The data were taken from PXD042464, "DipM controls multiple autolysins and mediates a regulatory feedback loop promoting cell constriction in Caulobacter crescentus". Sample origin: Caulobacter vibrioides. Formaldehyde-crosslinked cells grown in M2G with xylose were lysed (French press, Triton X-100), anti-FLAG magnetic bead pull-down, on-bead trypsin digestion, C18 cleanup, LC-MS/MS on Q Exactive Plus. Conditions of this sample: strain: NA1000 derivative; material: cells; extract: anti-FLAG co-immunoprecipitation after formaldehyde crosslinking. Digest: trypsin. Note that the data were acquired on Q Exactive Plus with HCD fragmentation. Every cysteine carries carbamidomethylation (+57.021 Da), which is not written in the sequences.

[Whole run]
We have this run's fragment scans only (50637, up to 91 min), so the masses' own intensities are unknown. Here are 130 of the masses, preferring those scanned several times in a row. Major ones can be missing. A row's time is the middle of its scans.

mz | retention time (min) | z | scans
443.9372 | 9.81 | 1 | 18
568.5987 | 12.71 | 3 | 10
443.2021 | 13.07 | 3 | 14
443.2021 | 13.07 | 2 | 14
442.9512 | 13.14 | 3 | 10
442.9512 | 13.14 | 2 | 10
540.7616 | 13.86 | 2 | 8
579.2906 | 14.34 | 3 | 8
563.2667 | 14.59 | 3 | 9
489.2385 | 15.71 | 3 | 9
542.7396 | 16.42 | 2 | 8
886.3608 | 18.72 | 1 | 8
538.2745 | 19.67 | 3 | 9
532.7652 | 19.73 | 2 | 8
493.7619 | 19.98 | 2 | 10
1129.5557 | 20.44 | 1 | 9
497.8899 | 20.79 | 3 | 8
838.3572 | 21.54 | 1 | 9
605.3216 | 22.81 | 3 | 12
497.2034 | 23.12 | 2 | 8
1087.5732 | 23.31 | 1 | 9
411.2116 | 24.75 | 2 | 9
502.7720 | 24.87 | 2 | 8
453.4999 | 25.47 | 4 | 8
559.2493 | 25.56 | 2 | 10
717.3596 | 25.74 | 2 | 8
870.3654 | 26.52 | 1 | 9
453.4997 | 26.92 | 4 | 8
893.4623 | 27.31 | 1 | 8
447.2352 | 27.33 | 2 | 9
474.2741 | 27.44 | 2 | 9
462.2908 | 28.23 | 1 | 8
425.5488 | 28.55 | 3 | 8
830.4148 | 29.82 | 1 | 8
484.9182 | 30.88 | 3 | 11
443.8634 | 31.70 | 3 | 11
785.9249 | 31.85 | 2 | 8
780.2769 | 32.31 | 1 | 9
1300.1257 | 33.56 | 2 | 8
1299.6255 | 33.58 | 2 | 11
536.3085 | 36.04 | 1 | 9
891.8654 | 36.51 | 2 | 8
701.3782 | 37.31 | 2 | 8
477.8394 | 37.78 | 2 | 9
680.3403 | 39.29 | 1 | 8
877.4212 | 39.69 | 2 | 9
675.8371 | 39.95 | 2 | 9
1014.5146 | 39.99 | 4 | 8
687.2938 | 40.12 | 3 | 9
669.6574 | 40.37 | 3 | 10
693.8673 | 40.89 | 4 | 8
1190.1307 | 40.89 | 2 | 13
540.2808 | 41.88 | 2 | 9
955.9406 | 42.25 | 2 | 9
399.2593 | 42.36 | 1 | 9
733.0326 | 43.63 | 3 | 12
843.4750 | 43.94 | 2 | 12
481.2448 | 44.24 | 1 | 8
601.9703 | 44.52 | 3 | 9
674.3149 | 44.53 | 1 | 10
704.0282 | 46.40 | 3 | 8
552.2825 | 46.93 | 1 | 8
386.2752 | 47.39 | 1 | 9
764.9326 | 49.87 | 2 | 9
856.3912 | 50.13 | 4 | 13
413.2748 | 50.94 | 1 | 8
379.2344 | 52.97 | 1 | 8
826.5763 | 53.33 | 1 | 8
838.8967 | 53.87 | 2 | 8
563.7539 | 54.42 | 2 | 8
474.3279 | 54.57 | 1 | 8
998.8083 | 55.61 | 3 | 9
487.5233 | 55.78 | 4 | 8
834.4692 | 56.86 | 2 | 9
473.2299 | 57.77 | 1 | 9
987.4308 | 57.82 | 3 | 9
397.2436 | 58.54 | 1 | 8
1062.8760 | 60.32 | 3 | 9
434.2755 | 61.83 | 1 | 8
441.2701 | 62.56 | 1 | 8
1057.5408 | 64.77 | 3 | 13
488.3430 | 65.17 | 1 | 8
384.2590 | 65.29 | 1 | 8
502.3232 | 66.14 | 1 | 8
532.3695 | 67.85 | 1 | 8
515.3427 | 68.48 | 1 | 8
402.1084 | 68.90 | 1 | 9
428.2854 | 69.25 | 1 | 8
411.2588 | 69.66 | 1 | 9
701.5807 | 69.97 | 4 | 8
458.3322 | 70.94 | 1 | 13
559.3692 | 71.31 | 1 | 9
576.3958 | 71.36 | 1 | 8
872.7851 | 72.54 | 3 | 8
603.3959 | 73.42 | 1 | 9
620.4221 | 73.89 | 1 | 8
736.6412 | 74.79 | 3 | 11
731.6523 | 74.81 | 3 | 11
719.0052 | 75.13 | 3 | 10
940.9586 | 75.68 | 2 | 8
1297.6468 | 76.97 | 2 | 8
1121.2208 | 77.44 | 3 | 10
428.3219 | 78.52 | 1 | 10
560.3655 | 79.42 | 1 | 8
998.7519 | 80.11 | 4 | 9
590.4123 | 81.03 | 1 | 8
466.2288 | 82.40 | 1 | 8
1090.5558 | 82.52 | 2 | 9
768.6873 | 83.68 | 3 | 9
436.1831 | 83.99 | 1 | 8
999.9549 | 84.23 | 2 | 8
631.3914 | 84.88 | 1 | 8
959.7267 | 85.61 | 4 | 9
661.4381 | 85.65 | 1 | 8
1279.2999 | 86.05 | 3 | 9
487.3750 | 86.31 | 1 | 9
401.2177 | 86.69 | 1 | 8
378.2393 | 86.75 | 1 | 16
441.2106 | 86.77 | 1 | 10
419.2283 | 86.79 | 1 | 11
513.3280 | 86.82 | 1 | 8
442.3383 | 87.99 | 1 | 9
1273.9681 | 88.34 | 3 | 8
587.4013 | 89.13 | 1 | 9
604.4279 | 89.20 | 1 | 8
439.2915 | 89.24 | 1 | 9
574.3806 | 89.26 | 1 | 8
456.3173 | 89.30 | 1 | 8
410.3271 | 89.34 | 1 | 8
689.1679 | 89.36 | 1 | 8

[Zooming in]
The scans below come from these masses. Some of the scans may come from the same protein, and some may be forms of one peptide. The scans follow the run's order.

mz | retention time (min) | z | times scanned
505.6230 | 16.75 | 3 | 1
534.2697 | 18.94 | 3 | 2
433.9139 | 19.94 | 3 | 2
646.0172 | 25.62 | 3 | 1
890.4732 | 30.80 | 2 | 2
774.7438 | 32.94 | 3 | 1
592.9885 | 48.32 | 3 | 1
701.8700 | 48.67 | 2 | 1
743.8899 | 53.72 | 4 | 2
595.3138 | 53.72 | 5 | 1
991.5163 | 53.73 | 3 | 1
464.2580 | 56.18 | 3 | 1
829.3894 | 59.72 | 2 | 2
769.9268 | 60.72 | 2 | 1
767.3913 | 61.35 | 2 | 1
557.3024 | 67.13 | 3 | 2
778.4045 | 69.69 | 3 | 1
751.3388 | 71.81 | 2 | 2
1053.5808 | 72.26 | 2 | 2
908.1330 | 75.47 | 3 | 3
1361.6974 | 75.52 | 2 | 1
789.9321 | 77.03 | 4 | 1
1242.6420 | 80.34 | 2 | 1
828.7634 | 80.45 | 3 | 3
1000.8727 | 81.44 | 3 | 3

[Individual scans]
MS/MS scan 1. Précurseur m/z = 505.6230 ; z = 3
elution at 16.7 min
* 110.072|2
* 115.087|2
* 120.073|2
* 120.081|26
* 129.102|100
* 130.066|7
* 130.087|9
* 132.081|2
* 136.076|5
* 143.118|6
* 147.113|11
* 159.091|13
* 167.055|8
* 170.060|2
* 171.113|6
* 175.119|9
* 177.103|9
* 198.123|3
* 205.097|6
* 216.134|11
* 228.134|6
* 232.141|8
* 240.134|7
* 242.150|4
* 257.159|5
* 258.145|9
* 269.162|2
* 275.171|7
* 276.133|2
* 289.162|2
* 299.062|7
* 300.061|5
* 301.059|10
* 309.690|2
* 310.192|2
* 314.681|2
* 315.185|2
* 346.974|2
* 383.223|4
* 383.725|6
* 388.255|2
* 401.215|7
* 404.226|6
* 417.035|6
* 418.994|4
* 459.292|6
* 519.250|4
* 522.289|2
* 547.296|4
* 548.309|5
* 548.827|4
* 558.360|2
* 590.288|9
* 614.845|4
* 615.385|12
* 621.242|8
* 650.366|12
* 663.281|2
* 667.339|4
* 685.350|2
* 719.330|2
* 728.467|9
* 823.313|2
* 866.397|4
What it could be:
- SKADQEKLGVALQK - 0.99
From: Elongation factor G (fusA, B8H414)
Explained peaks:
y1-H2O 129.102
y1-NH3 130.087
y1 147.113
b2-H2O 198.123
b2 216.134
GVA internal 228.134
y2-H2O 257.159
y2-NH3 258.145
b3-H2O 269.162
y2 275.171
y3 388.255
y4 459.292
y10-NH3(2+) 548.827
y5 558.360
y11(2+) 614.845
y6 615.385
y12(2+) 650.366
y7 728.467

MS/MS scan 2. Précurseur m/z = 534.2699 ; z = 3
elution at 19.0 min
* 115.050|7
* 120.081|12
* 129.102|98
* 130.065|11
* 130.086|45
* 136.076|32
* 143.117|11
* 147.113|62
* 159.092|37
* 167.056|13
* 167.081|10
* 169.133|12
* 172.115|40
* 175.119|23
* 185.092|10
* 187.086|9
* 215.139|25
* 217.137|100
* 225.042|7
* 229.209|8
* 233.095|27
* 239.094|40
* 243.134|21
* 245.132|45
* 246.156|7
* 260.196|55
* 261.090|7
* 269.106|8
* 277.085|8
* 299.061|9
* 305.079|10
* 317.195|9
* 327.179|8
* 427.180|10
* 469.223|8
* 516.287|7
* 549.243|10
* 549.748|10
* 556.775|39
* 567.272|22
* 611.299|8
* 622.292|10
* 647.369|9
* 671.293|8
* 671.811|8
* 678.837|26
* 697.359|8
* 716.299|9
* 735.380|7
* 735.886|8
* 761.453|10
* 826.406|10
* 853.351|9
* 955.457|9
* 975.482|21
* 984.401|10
What it could be:
- MLLMHSNNREDIK - 0.99
From: Elongation factor G (fusA, B8H414)
Explained peaks:
y1-H2O 129.102
y1-NH3 130.086
y1 147.113
a2 217.137
b2 245.132
y2 260.196
LMHS internal 469.223
y9(2+) 556.775
y10(2+) 622.292
y11(2+) 678.837
y12(2+) 735.380
y12(2+)+i 735.886
y8 975.482

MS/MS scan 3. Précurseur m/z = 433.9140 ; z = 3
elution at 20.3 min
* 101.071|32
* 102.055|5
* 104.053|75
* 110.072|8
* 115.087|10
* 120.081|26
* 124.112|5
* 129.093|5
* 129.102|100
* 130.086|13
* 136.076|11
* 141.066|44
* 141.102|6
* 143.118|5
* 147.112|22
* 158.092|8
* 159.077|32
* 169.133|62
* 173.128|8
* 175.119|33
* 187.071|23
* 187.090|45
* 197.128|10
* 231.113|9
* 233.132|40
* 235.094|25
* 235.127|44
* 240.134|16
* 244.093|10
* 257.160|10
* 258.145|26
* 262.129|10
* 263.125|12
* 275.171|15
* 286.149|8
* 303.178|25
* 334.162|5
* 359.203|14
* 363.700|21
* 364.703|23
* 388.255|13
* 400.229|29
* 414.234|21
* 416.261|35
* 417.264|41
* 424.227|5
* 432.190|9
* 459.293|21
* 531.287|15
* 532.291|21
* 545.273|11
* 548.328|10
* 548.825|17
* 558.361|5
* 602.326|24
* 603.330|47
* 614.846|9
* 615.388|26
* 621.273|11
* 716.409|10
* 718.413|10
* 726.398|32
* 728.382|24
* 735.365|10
Compared with scan 1, the neutral mass is about 215.13 Da lighter. Shared peaks include that scan's y1, y2, y3, y4, y5, y6 and y11(2+).
What it could be:
- ADQEKLGVALQK - 0.99
From: Elongation factor G (fusA, B8H414)
Explained peaks:
immonium Q 101.071
immonium E 102.055
y1-H2O 129.102
y1-NH3 130.086
y1 147.112
a2 159.077
b2 187.071
y2-H2O 257.160
y2-NH3 258.145
y2 275.171
y3 388.255
y4 459.293
y10-H2O(2+) 548.328
y10-NH3(2+) 548.825
y5 558.361
y11(2+) 614.846
y6 615.388

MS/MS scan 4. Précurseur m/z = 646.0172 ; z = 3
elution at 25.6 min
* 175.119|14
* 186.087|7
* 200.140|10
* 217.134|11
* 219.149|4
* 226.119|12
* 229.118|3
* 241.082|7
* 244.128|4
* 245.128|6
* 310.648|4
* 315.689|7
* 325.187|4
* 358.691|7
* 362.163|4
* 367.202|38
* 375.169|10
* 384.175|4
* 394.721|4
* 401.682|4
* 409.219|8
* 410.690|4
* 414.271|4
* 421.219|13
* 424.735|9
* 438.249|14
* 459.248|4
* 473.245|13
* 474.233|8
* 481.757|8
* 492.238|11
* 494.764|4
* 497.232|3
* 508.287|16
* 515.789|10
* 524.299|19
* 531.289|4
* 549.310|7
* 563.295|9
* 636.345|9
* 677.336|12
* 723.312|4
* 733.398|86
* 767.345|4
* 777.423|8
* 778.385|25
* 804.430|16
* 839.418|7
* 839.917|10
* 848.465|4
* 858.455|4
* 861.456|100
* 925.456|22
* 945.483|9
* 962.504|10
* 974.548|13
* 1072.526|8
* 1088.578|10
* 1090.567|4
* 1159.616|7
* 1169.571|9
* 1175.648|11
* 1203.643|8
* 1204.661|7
What it could be:
- RTYKVEANIGAPQVAYR - 0.99
From: Elongation factor G (fusA, B8H414)
Explained peaks:
y1 175.119
AN internal 186.087
PQ internal 226.119
VE internal 229.118
b5-H2O(2+) 315.689
PQV internal 325.187
y6-NH3(2+) 358.691
y6(2+) 367.202
y3 409.219
b3 421.219
b7(2+) 424.735
b8-NH3(2+) 473.245
b8(2+) 481.757
y4 508.287
b4 549.310
y5 636.345
y6 733.398
b6 777.423
y7 804.430
b7 848.465
y8 861.456
b8-NH3 945.483
b8 962.504
y9 974.548
y10 1088.578
y11 1159.616
a11 1175.648
b11 1203.643

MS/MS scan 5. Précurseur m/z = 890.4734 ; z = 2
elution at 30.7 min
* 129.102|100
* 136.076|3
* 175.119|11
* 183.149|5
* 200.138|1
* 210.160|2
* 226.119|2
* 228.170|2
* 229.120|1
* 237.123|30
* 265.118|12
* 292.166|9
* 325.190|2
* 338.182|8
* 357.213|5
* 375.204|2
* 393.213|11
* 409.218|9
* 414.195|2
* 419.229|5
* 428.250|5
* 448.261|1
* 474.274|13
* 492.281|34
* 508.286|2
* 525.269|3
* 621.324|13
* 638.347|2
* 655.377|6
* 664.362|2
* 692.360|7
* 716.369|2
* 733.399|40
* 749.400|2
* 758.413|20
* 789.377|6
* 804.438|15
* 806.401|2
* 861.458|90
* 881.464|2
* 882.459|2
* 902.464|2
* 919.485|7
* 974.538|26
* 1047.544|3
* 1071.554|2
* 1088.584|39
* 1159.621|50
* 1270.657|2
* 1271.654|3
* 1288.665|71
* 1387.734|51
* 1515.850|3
Relative to scan 4, this peptide measures about 156.10 Da lighter. Recurring here: scan 4's y3, y4, y6, y7, y8, y9, y10 and y11. Shifted by that mass: scan 4's b3 to 265.118 (b2 here), b4 to 393.213 (b3 here), b6 to 621.324 (b5 here), b7 to 692.360 (b6 here), b8 to 806.401 (b7 here).
What it could be:
- TYKVEANIGAPQVAYR - 0.99
From: Elongation factor G (fusA, B8H414)
Explained peaks:
immonium Y 136.076
y1 175.119
PQ internal 226.119
KV internal 228.170
VE internal 229.120
a2 237.123
b2 265.118
YK internal 292.166
PQV internal 325.190
y2 338.182
KVE internal 357.213
b3-H2O 375.204
b3 393.213
y3 409.218
VEAN internal 414.195
KVEA internal 428.250
b4-H2O 474.274
b4 492.281
y4 508.286
b5 621.324
a6 664.362
b6 692.360
y6-NH3 716.369
y6 733.399
y14(2+) 758.413
b7-NH3 789.377
y7 804.438
b7 806.401
y8 861.458
p-H2O(2+) 881.464
b8-NH3 902.464
b8 919.485
y9 974.538
b10 1047.544
y10-NH3 1071.554
y10 1088.584
y11 1159.621
y12-H2O 1270.657
y12-H2O+i 1271.654
y12 1288.665
y13 1387.734

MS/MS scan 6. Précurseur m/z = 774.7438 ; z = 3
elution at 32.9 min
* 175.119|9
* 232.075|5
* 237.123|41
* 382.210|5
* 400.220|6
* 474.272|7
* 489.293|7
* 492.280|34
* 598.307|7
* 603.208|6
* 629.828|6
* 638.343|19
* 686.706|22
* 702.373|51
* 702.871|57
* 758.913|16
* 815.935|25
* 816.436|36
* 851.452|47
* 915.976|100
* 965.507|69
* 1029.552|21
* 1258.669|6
Relative to scan 5, this peptide measures about 542.28 Da heavier. The peaks in common include scan 5's b4 and y1. Shifted by that mass, divided by the ion's charge: scan 5's y14(2+) to 1029.552 (y19(2+) here).
What it could be:
- TYKVEANIGAPQVAYRESLGR - 0.90
From: Elongation factor G (fusA, B8H414)
Explained peaks:
y1 175.119
a2 237.123
b4-H2O 474.272
b4 492.280
y11-NH3(2+) 629.828
y11(2+) 638.343
y19(3+) 686.706
y13(2+) 702.373
y13(2+)+i 702.871
y14(2+) 758.913
y15(2+) 815.935
y15(2+)+i 816.436
y16(2+) 851.452
y17(2+) 915.976
y18(2+) 965.507
y19(2+) 1029.552

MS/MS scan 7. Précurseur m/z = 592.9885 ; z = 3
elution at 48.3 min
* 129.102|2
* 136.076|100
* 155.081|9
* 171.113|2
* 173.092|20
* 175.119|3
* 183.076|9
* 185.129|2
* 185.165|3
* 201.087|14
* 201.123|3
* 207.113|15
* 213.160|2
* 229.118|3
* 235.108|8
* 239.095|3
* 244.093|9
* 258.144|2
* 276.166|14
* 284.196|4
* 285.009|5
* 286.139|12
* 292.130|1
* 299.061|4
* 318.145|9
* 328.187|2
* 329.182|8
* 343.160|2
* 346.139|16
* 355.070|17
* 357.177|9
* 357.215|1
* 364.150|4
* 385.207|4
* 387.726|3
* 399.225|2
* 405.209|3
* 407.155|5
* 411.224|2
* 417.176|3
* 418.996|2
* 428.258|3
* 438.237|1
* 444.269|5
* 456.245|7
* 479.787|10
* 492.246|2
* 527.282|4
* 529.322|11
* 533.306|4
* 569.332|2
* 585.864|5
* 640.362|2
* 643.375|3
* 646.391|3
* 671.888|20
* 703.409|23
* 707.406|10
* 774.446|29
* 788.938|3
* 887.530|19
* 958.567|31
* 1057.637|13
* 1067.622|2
What it could be:
- EAYAGDIVALAGLKETR - 0.99
From: Elongation factor G (fusA, B8H414)
Explained peaks:
immonium Y 136.076
VA internal 171.113
a2 173.092
y1 175.119
b2-H2O 183.076
AL internal 185.129
IV-CO internal 185.165
b2 201.087
DI-CO internal 201.123
AY-CO internal 207.113
IV internal 213.160
DI internal 229.118
AY internal 235.108
AGD internal 244.093
KE internal 258.144
y2 276.166
IVA internal 284.196
GDI internal 286.139
YAG internal 292.130
DIV internal 328.187
b3-H2O 346.139
AGDI internal 357.177
b3 364.150
GDIV internal 385.207
y7(2+) 387.726
DIVA internal 399.225
y3 405.209
YAGD internal 407.155
b4-H2O 417.176
y8(2+) 444.269
y9(2+) 479.787
y10(2+) 529.322
y4 533.306
y11(2+) 585.864
y12(2+) 643.375
y5 646.391
y13(2+) 671.888
y6 703.409
y14(2+) 707.406
y7 774.446
y15(2+) 788.938
y8 887.530
y9 958.567
y10 1057.637

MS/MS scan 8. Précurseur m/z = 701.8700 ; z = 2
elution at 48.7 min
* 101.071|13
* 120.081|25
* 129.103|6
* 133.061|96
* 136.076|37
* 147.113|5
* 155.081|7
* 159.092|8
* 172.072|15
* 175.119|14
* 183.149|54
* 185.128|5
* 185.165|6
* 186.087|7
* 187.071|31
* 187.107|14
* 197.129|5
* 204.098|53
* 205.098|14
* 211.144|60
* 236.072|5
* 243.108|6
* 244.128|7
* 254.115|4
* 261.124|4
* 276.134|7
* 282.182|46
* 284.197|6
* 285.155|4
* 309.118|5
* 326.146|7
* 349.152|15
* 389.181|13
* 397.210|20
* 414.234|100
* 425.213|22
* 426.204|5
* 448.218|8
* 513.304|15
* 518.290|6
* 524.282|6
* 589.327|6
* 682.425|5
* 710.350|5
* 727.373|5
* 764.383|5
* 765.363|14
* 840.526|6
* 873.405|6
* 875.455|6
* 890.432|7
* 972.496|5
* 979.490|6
What it could be:
- GNATVVNAYVPLAN - 0.99
From: Elongation factor G (fusA, B8H414)
Explained peaks:
y1 133.061
immonium Y 136.076
b2 172.072
PL-CO internal 183.149
LA internal 185.128
y2-H2O 186.087
y2-NH3 187.071
VP internal 197.129
y2 204.098
PL internal 211.144
b3 243.108
PLA internal 282.182
VNA internal 285.155
b4-H2O 326.146
NAY internal 349.152
y4-NH3 397.210
y4 414.234
b5-H2O 425.213
VNAY internal 448.218
y5 513.304
b6-H2O 524.282
b8-NH3 710.350
b8 727.373
b9-NH3 873.405
b9 890.432

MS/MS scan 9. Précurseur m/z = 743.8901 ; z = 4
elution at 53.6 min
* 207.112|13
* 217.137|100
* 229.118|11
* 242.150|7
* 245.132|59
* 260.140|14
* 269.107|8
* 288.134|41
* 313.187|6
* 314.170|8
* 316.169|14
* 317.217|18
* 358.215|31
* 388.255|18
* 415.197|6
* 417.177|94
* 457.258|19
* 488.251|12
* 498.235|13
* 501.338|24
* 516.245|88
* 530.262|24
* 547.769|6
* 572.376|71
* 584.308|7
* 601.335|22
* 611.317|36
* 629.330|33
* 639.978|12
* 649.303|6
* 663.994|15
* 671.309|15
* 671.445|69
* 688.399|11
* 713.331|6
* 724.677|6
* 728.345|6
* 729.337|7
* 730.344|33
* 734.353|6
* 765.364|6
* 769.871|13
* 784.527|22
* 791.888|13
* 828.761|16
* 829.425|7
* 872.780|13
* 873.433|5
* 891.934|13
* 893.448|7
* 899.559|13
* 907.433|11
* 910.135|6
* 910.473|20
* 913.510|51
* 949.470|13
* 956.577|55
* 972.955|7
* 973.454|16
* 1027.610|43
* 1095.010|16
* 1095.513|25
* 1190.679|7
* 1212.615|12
What it could be:
- MLLMHSNNREDIKEAYAGDIVALAGLK - 0.99
From: Elongation factor G (fusA, B8H414)
Explained peaks:
a2 217.137
DI internal 229.118
LAG internal 242.150
b2 245.132
MH internal 269.107
ALAG internal 313.187
y3 317.217
b3 358.215
y4 388.255
y5 501.338
y6 572.376
b16(3+) 649.303
b11(2+) 671.309
y7 671.445
b19(3+) 730.344
y8 784.527
b13(2+) 791.888
y23(3+) 828.761
b15(2+) 891.934
y9 899.559
y25(3+) 910.135
y10 956.577
b16(2+) 973.454
y11 1027.610
b19(2+) 1095.010
b19(2+)+i 1095.513
y12 1190.679

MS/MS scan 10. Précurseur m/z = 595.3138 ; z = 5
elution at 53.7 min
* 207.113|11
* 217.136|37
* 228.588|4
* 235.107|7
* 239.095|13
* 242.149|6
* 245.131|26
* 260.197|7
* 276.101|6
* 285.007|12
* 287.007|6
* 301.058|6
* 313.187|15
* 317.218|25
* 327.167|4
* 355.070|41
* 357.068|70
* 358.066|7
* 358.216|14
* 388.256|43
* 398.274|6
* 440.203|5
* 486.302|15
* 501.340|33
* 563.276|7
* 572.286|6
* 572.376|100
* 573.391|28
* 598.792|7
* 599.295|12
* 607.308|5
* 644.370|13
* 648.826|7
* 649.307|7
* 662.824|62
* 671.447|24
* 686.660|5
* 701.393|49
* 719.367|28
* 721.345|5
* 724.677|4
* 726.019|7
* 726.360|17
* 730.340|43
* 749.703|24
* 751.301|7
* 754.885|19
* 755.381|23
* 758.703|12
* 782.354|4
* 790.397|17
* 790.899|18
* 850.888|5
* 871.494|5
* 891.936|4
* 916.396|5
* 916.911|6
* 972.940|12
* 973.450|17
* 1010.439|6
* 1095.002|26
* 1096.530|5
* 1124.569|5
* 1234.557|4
The same neutral mass as scan 9, in a different charge state and at about the same time. Shared peaks include that scan's b16(3+), b19(2+), b19(3+), y3, y4, y5, y6 and y7.
What it could be:
- MLLMHSNNREDIKEAYAGDIVALAGLK - 0.90
From: Elongation factor G (fusA, B8H414)
Explained peaks:
a2 217.136
LAG internal 242.149
b2 245.131
y2 260.197
ALAG internal 313.187
y3 317.218
b3 358.216
y4 388.256
y5 501.340
y6 572.376
b16(3+) 649.307
y7 671.447
b19(3+) 730.340
b15(2+) 891.936
b19(2+) 1095.002
Likely co-fragmented peptide: LRDADAAAGHFAQIAAVGASPITR (4+, m/z 595.57): y4 486.302, y6 644.370, y7 701.393, y9 871.494

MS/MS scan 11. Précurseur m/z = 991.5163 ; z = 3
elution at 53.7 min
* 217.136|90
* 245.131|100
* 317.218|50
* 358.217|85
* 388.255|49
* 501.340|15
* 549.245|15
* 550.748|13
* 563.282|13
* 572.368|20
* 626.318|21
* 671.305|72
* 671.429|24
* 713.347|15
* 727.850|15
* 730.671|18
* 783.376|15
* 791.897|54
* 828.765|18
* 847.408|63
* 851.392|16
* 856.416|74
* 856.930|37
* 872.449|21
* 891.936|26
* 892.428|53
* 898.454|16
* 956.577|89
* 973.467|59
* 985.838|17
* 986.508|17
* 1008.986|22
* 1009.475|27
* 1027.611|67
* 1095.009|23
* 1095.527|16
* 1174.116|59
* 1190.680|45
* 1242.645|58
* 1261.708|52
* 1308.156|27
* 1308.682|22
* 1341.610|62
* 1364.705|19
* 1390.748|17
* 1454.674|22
The same neutral mass as scan 9, in a different charge state and at about the same time. Recurring here: that scan's b19(2+), y3, y4, y5, y6, y10, y11 and y12.
What it could be:
- MLLMHSNNREDIKEAYAGDIVALAGLK - 0.99
From: Elongation factor G (fusA, B8H414)
Explained peaks:
a2 217.136
b2 245.131
y3 317.218
b3 358.217
y4 388.255
y5 501.340
y6 572.368
b5 626.318
b11(2+) 671.305
b6 713.347
b12(2+) 727.850
b13-NH3(2+) 783.376
b13(2+) 791.897
b14-H2O(2+) 847.408
b14(2+) 856.416
y24(3+) 872.449
b15(2+) 891.936
y10 956.577
b16(2+) 973.467
p-NH3(3+) 985.838
b17(2+) 1008.986
y11 1027.611
b19(2+) 1095.009
y22(2+) 1174.116
y12 1190.680
y23(2+) 1242.645
y13 1261.708
y24(2+) 1308.156
b11 1341.610
y25(2+) 1364.705
y14 1390.748
b12 1454.674

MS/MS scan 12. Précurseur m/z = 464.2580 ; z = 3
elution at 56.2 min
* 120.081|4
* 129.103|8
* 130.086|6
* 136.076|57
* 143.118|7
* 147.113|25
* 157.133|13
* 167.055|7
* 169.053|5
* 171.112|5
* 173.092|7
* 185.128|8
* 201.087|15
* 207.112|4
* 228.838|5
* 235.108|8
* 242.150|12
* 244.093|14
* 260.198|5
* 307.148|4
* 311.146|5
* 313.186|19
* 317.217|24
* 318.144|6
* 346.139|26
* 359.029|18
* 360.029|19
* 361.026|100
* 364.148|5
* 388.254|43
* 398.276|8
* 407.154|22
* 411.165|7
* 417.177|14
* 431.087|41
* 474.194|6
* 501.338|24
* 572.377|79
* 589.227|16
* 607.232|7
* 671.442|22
Against scan 7, this peptide measures about 386.19 Da lighter. Shared peaks include scan 7's b2 and b3. Moved by the same mass: scan 7's y4 to 147.113 (y1 here), y5 to 260.198 (y2 here), y6 to 317.217 (y3 here), y7 to 388.254 (y4 here), y8 to 501.338 (y5 here).
What it could be:
- EAYAGDIVALAGLK - 0.99
From: Elongation factor G (fusA, B8H414)
Explained peaks:
y1-H2O 129.103
y1-NH3 130.086
immonium Y 136.076
VA-CO internal 143.118
y1 147.113
AL-CO internal 157.133
VA internal 171.112
a2 173.092
AL internal 185.128
b2 201.087
AY-CO internal 207.112
AY internal 235.108
LAG internal 242.150
AGD internal 244.093
y2 260.198
ALAG internal 313.186
y3 317.217
b3-H2O 346.139
b3 364.148
y4 388.254
YAGD internal 407.154
b4-H2O 417.177
b5-H2O 474.194
y5 501.338
y6 572.377
b6-H2O 589.227
b6 607.232
y7 671.442

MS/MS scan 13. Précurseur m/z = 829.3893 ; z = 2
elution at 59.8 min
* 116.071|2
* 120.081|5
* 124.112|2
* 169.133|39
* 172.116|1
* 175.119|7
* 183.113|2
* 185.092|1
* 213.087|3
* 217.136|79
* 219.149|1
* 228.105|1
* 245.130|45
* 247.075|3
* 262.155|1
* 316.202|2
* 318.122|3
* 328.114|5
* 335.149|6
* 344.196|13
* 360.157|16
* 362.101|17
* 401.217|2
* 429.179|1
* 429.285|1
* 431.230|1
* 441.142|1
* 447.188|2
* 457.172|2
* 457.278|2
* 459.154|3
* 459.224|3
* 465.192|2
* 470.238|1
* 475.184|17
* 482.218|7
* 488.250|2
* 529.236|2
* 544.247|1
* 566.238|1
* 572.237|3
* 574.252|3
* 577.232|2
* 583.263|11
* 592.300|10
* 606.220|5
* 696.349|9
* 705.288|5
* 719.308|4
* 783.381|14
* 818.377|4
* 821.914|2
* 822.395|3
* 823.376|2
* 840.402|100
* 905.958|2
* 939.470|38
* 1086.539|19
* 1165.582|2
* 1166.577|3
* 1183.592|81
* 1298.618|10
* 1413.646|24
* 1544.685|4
What it could be:
- IMDDPFVGSLTFCR - 0.99
From: Elongation factor G (fusA, B8H414)
Explained peaks:
immonium F 120.081
y1 175.119
DP-CO internal 185.092
DP internal 213.087
a2 217.136
b2 245.130
MD internal 247.075
y2-NH3 318.122
DDP internal 328.114
y2 335.149
PFV internal 344.196
b3 360.157
MDD internal 362.101
PFVG internal 401.217
a4 447.188
b4-H2O 457.172
MDDP internal 459.154
DPFV internal 459.224
y3-NH3 465.192
y8(2+) 470.238
b4 475.184
y3 482.218
PFVGS internal 488.250
a5 544.247
y4-NH3 566.238
b5 572.237
y4 583.263
y10(2+) 592.300
y5 696.349
b6 719.308
y6 783.381
b7 818.377
y7-H2O 822.395
y7-NH3 823.376
y7 840.402
y8 939.470
y9 1086.539
y10-H2O 1165.582
y10 1183.592
y11 1298.618
y12 1413.646
y13 1544.685

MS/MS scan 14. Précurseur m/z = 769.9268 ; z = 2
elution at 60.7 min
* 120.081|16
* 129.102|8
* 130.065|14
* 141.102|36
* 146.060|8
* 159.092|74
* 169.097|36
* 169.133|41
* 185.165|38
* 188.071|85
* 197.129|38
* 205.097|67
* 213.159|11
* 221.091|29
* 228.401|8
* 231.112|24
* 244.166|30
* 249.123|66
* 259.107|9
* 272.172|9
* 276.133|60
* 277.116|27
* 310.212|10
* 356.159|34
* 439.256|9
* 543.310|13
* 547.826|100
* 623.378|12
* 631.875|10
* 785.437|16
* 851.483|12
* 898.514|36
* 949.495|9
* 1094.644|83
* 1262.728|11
What it could be:
- EFPAPVIEIAVEPK - 0.90
From: Elongation factor G (fusA, B8H414)
Explained peaks:
immonium F 120.081
y1-H2O 129.102
PA-CO internal 141.102
PA internal 169.097
PV-CO internal 169.133
VI-CO internal 185.165
PV internal 197.129
VI internal 213.159
y2 244.166
a2 249.123
b2-H2O 259.107
b2 277.116
PVI internal 310.212
b3-H2O 356.159
PVIE internal 439.256
y5 543.310
y10(2+) 547.826
PVIEIA internal 623.378
y12(2+) 631.875
y7 785.437
y8 898.514
y10 1094.644
y12 1262.728

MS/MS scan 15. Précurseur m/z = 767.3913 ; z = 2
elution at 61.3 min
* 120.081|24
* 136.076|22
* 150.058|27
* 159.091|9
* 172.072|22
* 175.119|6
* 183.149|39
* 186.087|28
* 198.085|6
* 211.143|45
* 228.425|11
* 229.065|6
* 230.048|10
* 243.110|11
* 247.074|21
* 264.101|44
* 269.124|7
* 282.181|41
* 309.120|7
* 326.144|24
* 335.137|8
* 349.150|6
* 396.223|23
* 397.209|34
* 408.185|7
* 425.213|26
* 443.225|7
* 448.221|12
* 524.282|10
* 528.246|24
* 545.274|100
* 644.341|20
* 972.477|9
Against scan 8, the neutral mass is about 131.04 Da heavier. The peaks in common include scan 8's b2 and b3. Shifted by that mass: scan 8's y1 to 264.101 (y2 here), y2 to 335.137 (y3 here), y4 to 545.274 (y5 here), y5 to 644.341 (y6 here).
What it could be:
- GNATVVNAYVPLANM - 0.99
From: Elongation factor G (fusA, B8H414)
Explained peaks:
immonium Y 136.076
y1 150.058
b2 172.072
PL-CO internal 183.149
NA internal 186.087
PL internal 211.143
b3 243.110
y2-NH3 247.074
y2 264.101
PLA internal 282.181
b4-H2O 326.144
y3 335.137
NAY internal 349.150
PLAN internal 396.223
b5-H2O 425.213
b5 443.225
y4 448.221
b6-H2O 524.282
y5-NH3 528.246
y5 545.274
y6 644.341
b10-NH3 972.477

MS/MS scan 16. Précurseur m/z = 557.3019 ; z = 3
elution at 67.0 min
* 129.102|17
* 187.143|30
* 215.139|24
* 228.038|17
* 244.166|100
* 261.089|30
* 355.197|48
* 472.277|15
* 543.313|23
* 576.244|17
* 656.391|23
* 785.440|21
Against scan 14, this peptide measures about 131.04 Da heavier. The peaks in common include that scan's y2, y5 and y7.
What it could be:
- MEFPAPVIEIAVEPK - 0.99
From: Elongation factor G (fusA, B8H414)
Explained peaks:
y1-H2O 129.102
y2 244.166
b2 261.089
y3-H2O 355.197
y4 472.277
y5 543.313
b5 576.244
y6 656.391
y7 785.440

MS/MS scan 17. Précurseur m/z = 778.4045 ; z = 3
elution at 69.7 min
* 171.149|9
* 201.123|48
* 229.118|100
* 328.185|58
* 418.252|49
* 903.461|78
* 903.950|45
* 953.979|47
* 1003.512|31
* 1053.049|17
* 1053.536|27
What it could be:
- VEVVTPEEYLGSVIGDLN[Deamidated]SRR - 0.85
From: Elongation factor G (fusA, B8H414)
Explained peaks:
a2 201.123
b2 229.118
b3 328.185
y3 418.252
y16(2+) 903.461
y17(2+) 953.979
y18(2+) 1003.512
y19(2+) 1053.049

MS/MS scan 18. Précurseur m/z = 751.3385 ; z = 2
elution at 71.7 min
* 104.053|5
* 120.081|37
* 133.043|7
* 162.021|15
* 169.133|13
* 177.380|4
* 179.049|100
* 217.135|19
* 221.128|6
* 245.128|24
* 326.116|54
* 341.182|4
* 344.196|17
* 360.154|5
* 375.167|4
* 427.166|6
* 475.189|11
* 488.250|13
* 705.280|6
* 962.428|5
Relative to scan 13, the neutral mass is about 156.10 Da lighter. The peaks in common include scan 13's b2, b3 and b4. Moved by the same mass: that scan's y2 to 179.049 (y1 here), y3 to 326.116 (y2 here), y4 to 427.166 (y3 here).
What it could be:
- IMDDPFVGSLTFC - 0.99
From: Elongation factor G (fusA, B8H414)
Explained peaks:
immonium M 104.053
immonium F 120.081
immonium C(cam) 133.043
y1 179.049
a2 217.135
b2 245.128
y2 326.116
PFV internal 344.196
b3 360.154
y3 427.166
b4 475.189
PFVGS internal 488.250
b9 962.428

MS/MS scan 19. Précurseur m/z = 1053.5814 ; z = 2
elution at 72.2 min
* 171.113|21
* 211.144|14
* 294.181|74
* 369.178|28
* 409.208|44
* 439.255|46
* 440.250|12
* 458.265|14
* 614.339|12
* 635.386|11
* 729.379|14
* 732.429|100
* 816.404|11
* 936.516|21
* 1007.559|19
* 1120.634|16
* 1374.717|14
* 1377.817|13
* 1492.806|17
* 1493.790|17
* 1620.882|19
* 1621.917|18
What it could be:
- GLESVKDSGLLAGFPLIDFK - 0.99
From: Elongation factor G (fusA, B8H414)
Explained peaks:
b2 171.113
PL internal 211.144
y2 294.181
b4-H2O 369.178
y3 409.208
PLID internal 439.255
b6 614.339
y5 635.386
b7 729.379
y6 732.429
b8 816.404
y8 936.516
y9 1007.559
y10 1120.634
b14 1374.717
y14 1492.806
y15 1620.882

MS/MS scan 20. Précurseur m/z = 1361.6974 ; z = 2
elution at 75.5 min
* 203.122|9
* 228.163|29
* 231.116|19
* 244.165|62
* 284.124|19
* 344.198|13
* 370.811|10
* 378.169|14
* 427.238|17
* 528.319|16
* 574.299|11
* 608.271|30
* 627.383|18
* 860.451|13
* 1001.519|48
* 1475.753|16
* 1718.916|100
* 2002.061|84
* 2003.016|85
What it could be:
- VMITFEPGEPGSGFVFESAIVGGAVPK - 0.90
From: Elongation factor G (fusA, B8H414)
Explained peaks:
a2 203.122
b2 231.116
y2 244.165
EPG internal 284.124
b3 344.198
TFE internal 378.169
b4-H2O 427.238
y6 528.319
b5-H2O 574.299
y7 627.383
y21(2+) 1001.519
y18 1718.916
y21 2002.061

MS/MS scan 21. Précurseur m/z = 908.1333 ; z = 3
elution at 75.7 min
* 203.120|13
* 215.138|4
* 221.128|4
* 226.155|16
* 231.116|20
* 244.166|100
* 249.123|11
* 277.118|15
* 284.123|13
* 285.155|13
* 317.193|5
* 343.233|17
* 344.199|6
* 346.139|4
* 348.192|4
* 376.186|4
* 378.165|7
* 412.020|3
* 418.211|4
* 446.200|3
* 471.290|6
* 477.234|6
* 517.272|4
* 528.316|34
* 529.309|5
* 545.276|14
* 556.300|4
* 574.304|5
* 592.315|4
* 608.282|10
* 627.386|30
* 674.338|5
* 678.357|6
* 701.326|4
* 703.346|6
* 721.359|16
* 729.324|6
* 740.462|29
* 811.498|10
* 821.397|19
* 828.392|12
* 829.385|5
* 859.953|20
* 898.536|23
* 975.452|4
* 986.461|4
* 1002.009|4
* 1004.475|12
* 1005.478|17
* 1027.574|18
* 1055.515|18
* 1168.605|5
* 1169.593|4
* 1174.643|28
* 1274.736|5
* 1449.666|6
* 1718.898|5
The same neutral mass as scan 20, in a different charge state and at about the same time. Shared peaks include scan 20's b2, b3, y2, y6, y7 and y18.
What it could be:
- VMITFEPGEPGSGFVFESAIVGGAVPK - 0.99
From: Elongation factor G (fusA, B8H414)
Explained peaks:
a2 203.120
IT internal 215.138
TF-CO internal 221.128
y2-H2O 226.155
b2 231.116
y2 244.166
TF internal 249.123
FE internal 277.118
EPG internal 284.123
VGGA internal 285.155
y3 343.233
b3 344.199
VFE internal 376.186
TFE internal 378.165
PGSGF internal 446.200
y5 471.290
y6 528.316
b5-H2O 574.304
b5 592.315
y7 627.386
b6-H2O 703.346
b6 721.359
y8 740.462
y9 811.498
y18(2+) 859.953
y10 898.536
b9-H2O 986.461
b9 1004.475
y11 1027.574
y12 1174.643
b14 1449.666
y18 1718.898

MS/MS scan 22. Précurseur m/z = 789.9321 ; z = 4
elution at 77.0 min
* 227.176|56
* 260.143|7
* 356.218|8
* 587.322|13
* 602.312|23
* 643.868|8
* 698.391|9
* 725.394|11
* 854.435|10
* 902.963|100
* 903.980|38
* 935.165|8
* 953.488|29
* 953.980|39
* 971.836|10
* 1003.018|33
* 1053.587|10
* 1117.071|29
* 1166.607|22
What it could be:
- LLEPIMKVEVVTPEEYLGSVIGDLNSRR - 0.90
From: Elongation factor G (fusA, B8H414)
Explained peaks:
b2 227.176
MK internal 260.143
b3 356.218
y11(2+) 587.322
y16(3+) 602.312
y12(2+) 643.868
PIMKVE internal 698.391
y13(2+) 725.394
y15(2+) 854.435
y16(2+) 902.963
y17(2+) 953.488
y18(2+) 1003.018
b9 1053.587
y20(2+) 1117.071
y21(2+) 1166.607

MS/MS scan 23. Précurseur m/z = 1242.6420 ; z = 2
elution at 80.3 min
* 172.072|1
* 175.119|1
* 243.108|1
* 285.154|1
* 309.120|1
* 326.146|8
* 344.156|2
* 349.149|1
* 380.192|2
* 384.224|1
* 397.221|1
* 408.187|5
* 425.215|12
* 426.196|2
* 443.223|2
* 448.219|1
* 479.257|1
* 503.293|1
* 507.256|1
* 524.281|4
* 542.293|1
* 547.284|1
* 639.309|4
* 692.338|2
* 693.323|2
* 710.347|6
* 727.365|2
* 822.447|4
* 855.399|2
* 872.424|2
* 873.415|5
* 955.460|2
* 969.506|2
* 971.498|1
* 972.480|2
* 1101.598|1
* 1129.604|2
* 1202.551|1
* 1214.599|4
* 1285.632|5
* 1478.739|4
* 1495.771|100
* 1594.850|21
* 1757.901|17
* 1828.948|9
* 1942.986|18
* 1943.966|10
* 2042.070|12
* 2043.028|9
Compared with scan 15, this peptide measures about 950.50 Da heavier. The peaks in common include scan 15's b2, b3 and b5. Moved by the same mass: scan 15's y2 to 1214.599 (y10 here), y3 to 1285.632 (y11 here), y5 to 1495.771 (y13 here), y6 to 1594.850 (y14 here).
What it could be:
- GNATVVNAYVPLANMFGYVNTLR - 0.99
From: Elongation factor G (fusA, B8H414)
Explained peaks:
b2 172.072
y1 175.119
b3 243.108
VNA internal 285.154
b4-H2O 326.146
b4 344.156
NAY internal 349.149
VVNA internal 384.224
b5-H2O 425.215
b5-NH3 426.196
b5 443.223
VNAY internal 448.219
y4 503.293
b6-H2O 524.281
b6 542.293
b7-NH3 639.309
b8-NH3 710.347
b8 727.365
y7 822.447
b9-H2O 872.424
b9-NH3 873.415
y8 969.506
b10-H2O 971.498
b10-NH3 972.480
y10 1214.599
y11 1285.632
y13-NH3 1478.739
y13 1495.771
y14 1594.850
y15 1757.901
y16 1828.948
y17 1942.986
y18 2042.070

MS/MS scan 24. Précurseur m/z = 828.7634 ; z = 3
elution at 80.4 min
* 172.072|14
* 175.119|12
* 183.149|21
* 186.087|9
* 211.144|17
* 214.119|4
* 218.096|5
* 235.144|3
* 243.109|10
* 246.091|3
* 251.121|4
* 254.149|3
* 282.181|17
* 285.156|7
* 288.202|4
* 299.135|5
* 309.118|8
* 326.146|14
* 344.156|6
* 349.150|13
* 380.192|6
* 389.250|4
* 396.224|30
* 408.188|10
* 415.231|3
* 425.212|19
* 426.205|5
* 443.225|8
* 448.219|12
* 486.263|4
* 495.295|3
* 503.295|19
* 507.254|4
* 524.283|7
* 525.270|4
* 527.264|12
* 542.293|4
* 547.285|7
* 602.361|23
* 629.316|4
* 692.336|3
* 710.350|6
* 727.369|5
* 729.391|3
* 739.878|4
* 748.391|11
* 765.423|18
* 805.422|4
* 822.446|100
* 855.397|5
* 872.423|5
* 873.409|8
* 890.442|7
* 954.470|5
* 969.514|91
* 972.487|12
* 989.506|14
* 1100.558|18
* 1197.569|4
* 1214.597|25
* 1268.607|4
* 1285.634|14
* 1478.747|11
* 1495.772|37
The same neutral mass as scan 23, at another charge and at about the same time. The peaks in common include that scan's b8, y1, y4, y7, y8, y10, y11 and y13.
What it could be:
- GNATVVNAYVPLANMFGYVNTLR - 0.99
From: Elongation factor G (fusA, B8H414)
Explained peaks:
b2 172.072
y1 175.119
PL-CO internal 183.149
NA internal 186.087
PL internal 211.144
VN internal 214.119
NM-CO internal 218.096
b3 243.109
NM internal 246.091
PLA internal 282.181
VNA internal 285.156
y2 288.202
b4-H2O 326.146
b4 344.156
NAY internal 349.150
y3 389.250
PLAN internal 396.224
a5 415.231
b5-H2O 425.212
b5 443.225
VNAY internal 448.219
y4-NH3 486.263
y4 503.295
b6-H2O 524.283
b6-NH3 525.270
PLANM internal 527.264
b6 542.293
y5 602.361
b8-NH3 710.350
b8 727.369
y13-NH3(2+) 739.878
y13(2+) 748.391
y6 765.423
y7-NH3 805.422
y7 822.446
b9-H2O 872.423
b9-NH3 873.409
b9 890.442
y8 969.514
b10-NH3 972.487
b10 989.506
y9 1100.558
y10-NH3 1197.569
y10 1214.597
y11-NH3 1268.607
y11 1285.634
y13-NH3 1478.747
y13 1495.772

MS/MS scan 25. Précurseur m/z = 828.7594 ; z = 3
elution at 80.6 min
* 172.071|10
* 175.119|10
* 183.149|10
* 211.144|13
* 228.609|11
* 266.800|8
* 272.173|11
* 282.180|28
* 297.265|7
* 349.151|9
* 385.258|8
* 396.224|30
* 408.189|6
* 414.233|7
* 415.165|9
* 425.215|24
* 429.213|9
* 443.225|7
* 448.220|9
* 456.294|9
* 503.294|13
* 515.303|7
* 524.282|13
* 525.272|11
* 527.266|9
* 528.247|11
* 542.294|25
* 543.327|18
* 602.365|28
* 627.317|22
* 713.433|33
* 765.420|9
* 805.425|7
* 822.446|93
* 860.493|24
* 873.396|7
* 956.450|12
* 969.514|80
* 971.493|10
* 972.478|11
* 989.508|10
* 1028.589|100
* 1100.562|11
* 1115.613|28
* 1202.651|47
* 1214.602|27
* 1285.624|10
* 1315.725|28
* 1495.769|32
Same precursor as scan 24 and at about the same time. The peaks in common include scan 24's y5, y6, y7, y8, y9, y10, y11 and y13.
What it could be:
- GNATVVNAYVPLANMFGYVNTLR - 0.99
From: Elongation factor G (fusA, B8H414)
Explained peaks:
b2 172.071
y1 175.119
PL-CO internal 183.149
PL internal 211.144
PLA internal 282.180
NAY internal 349.151
PLAN internal 396.224
TVVN internal 414.233
b5-H2O 425.215
b5 443.225
VNAY internal 448.220
y4 503.294
b6-H2O 524.282
b6-NH3 525.272
PLANM internal 527.266
b6 542.294
y5 602.365
y6 765.420
y7-NH3 805.425
y7 822.446
y8 969.514
b10-H2O 971.493
b10-NH3 972.478
b10 989.508
y9 1100.562
y10 1214.602
y11 1285.624
y13 1495.769

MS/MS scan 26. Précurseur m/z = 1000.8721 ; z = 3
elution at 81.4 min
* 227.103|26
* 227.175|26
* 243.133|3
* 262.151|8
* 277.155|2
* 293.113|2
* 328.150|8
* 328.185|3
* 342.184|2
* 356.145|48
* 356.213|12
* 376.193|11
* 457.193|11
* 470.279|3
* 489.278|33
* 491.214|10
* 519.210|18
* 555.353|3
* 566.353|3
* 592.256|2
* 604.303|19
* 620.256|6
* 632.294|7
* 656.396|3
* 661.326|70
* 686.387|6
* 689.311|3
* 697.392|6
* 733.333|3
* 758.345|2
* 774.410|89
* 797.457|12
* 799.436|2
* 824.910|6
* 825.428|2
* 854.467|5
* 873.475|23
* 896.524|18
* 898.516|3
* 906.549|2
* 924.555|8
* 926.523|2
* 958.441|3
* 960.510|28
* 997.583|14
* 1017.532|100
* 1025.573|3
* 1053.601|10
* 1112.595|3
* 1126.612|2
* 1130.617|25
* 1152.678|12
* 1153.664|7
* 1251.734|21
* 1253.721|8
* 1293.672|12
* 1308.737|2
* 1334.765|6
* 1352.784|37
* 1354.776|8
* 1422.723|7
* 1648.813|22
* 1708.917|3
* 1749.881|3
Relative to scan 22, the neutral mass is about 156.10 Da lighter. Shared peaks include that scan's b2, b3 and b9. Shifted by that mass, divided by the ion's charge: scan 22's y16(2+) to 824.910 (y15(2+) here).
What it could be:
- LLEPIMKVEVVTPEEYLGSVIGDLNSR - 0.99
From: Elongation factor G (fusA, B8H414)
Explained peaks:
EP internal 227.103
b2 227.175
LE internal 243.133
y2 262.151
YL internal 277.155
EY internal 293.113
TPE internal 328.150
VEV internal 328.185
PIM internal 342.184
PEE internal 356.145
b3 356.213
y3 376.193
TPEE internal 457.193
PIMK internal 470.279
y4 489.278
PEEY internal 519.210
b5 566.353
y5 604.303
PEEYL internal 632.294
y6 661.326
PEEYLG internal 689.311
b6 697.392
y7 774.410
y15(2+) 824.910
b15(2+) 854.467
y8 873.475
b8-H2O 906.549
b8 924.555
y9 960.510
y10 1017.532
b9 1053.601
y11-H2O 1112.595
y11 1130.617
b10 1152.678
b11 1251.734
y12 1293.672
b12-H2O 1334.765
b12 1352.784
y13 1422.723
y15 1648.813
y16 1749.881

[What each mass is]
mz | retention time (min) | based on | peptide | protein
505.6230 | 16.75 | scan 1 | SKADQEKLGVALQK | fusA
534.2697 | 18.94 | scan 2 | MLLMHSNNREDIK | fusA
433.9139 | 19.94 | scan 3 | ADQEKLGVALQK | fusA
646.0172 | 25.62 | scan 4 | RTYKVEANIGAPQVAYR | fusA
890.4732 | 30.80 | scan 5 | TYKVEANIGAPQVAYR | fusA
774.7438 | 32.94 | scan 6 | TYKVEANIGAPQVAYRESLGR | fusA
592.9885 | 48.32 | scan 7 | EAYAGDIVALAGLKETR | fusA
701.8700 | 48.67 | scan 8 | GNATVVNAYVPLAN | fusA
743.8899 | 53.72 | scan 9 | MLLMHSNNREDIKEAYAGDIVALAGLK | fusA
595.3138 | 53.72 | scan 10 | MLLMHSNNREDIKEAYAGDIVALAGLK | fusA
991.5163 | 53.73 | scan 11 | MLLMHSNNREDIKEAYAGDIVALAGLK | fusA
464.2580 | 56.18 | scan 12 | EAYAGDIVALAGLK | fusA
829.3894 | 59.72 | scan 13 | IMDDPFVGSLTFCR | fusA
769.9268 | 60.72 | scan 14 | EFPAPVIEIAVEPK | fusA
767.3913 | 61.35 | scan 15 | GNATVVNAYVPLANM | fusA
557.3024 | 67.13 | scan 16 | MEFPAPVIEIAVEPK | fusA
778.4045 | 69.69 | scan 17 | VEVVTPEEYLGSVIGDLN[Deamidated]SRR | fusA
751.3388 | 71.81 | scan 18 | IMDDPFVGSLTFC | fusA
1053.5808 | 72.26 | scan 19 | GLESVKDSGLLAGFPLIDFK | fusA
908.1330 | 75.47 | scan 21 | VMITFEPGEPGSGFVFESAIVGGAVPK | fusA
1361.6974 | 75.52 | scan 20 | VMITFEPGEPGSGFVFESAIVGGAVPK | fusA
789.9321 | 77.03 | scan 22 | LLEPIMKVEVVTPEEYLGSVIGDLNSRR | fusA
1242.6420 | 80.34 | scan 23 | GNATVVNAYVPLANMFGYVNTLR | fusA
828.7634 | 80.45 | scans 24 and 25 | GNATVVNAYVPLANMFGYVNTLR | fusA
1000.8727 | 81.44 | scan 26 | LLEPIMKVEVVTPEEYLGSVIGDLNSR | fusA

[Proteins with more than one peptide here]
- Scans 1, 2, 3, 4, 5, 6, 7, 8, 9, 10, 11, 12, 13, 14, 15, 16, 17, 18, 19, 20, 21, 22, 23, 24, 25 and 26: 21 peptides of Elongation factor G (fusA, B8H414). These scans cover residues 316-329, 355-384, 402-430, 468-489, 510-536, 545-564, 601-628 and 638-660 of its 692 residues.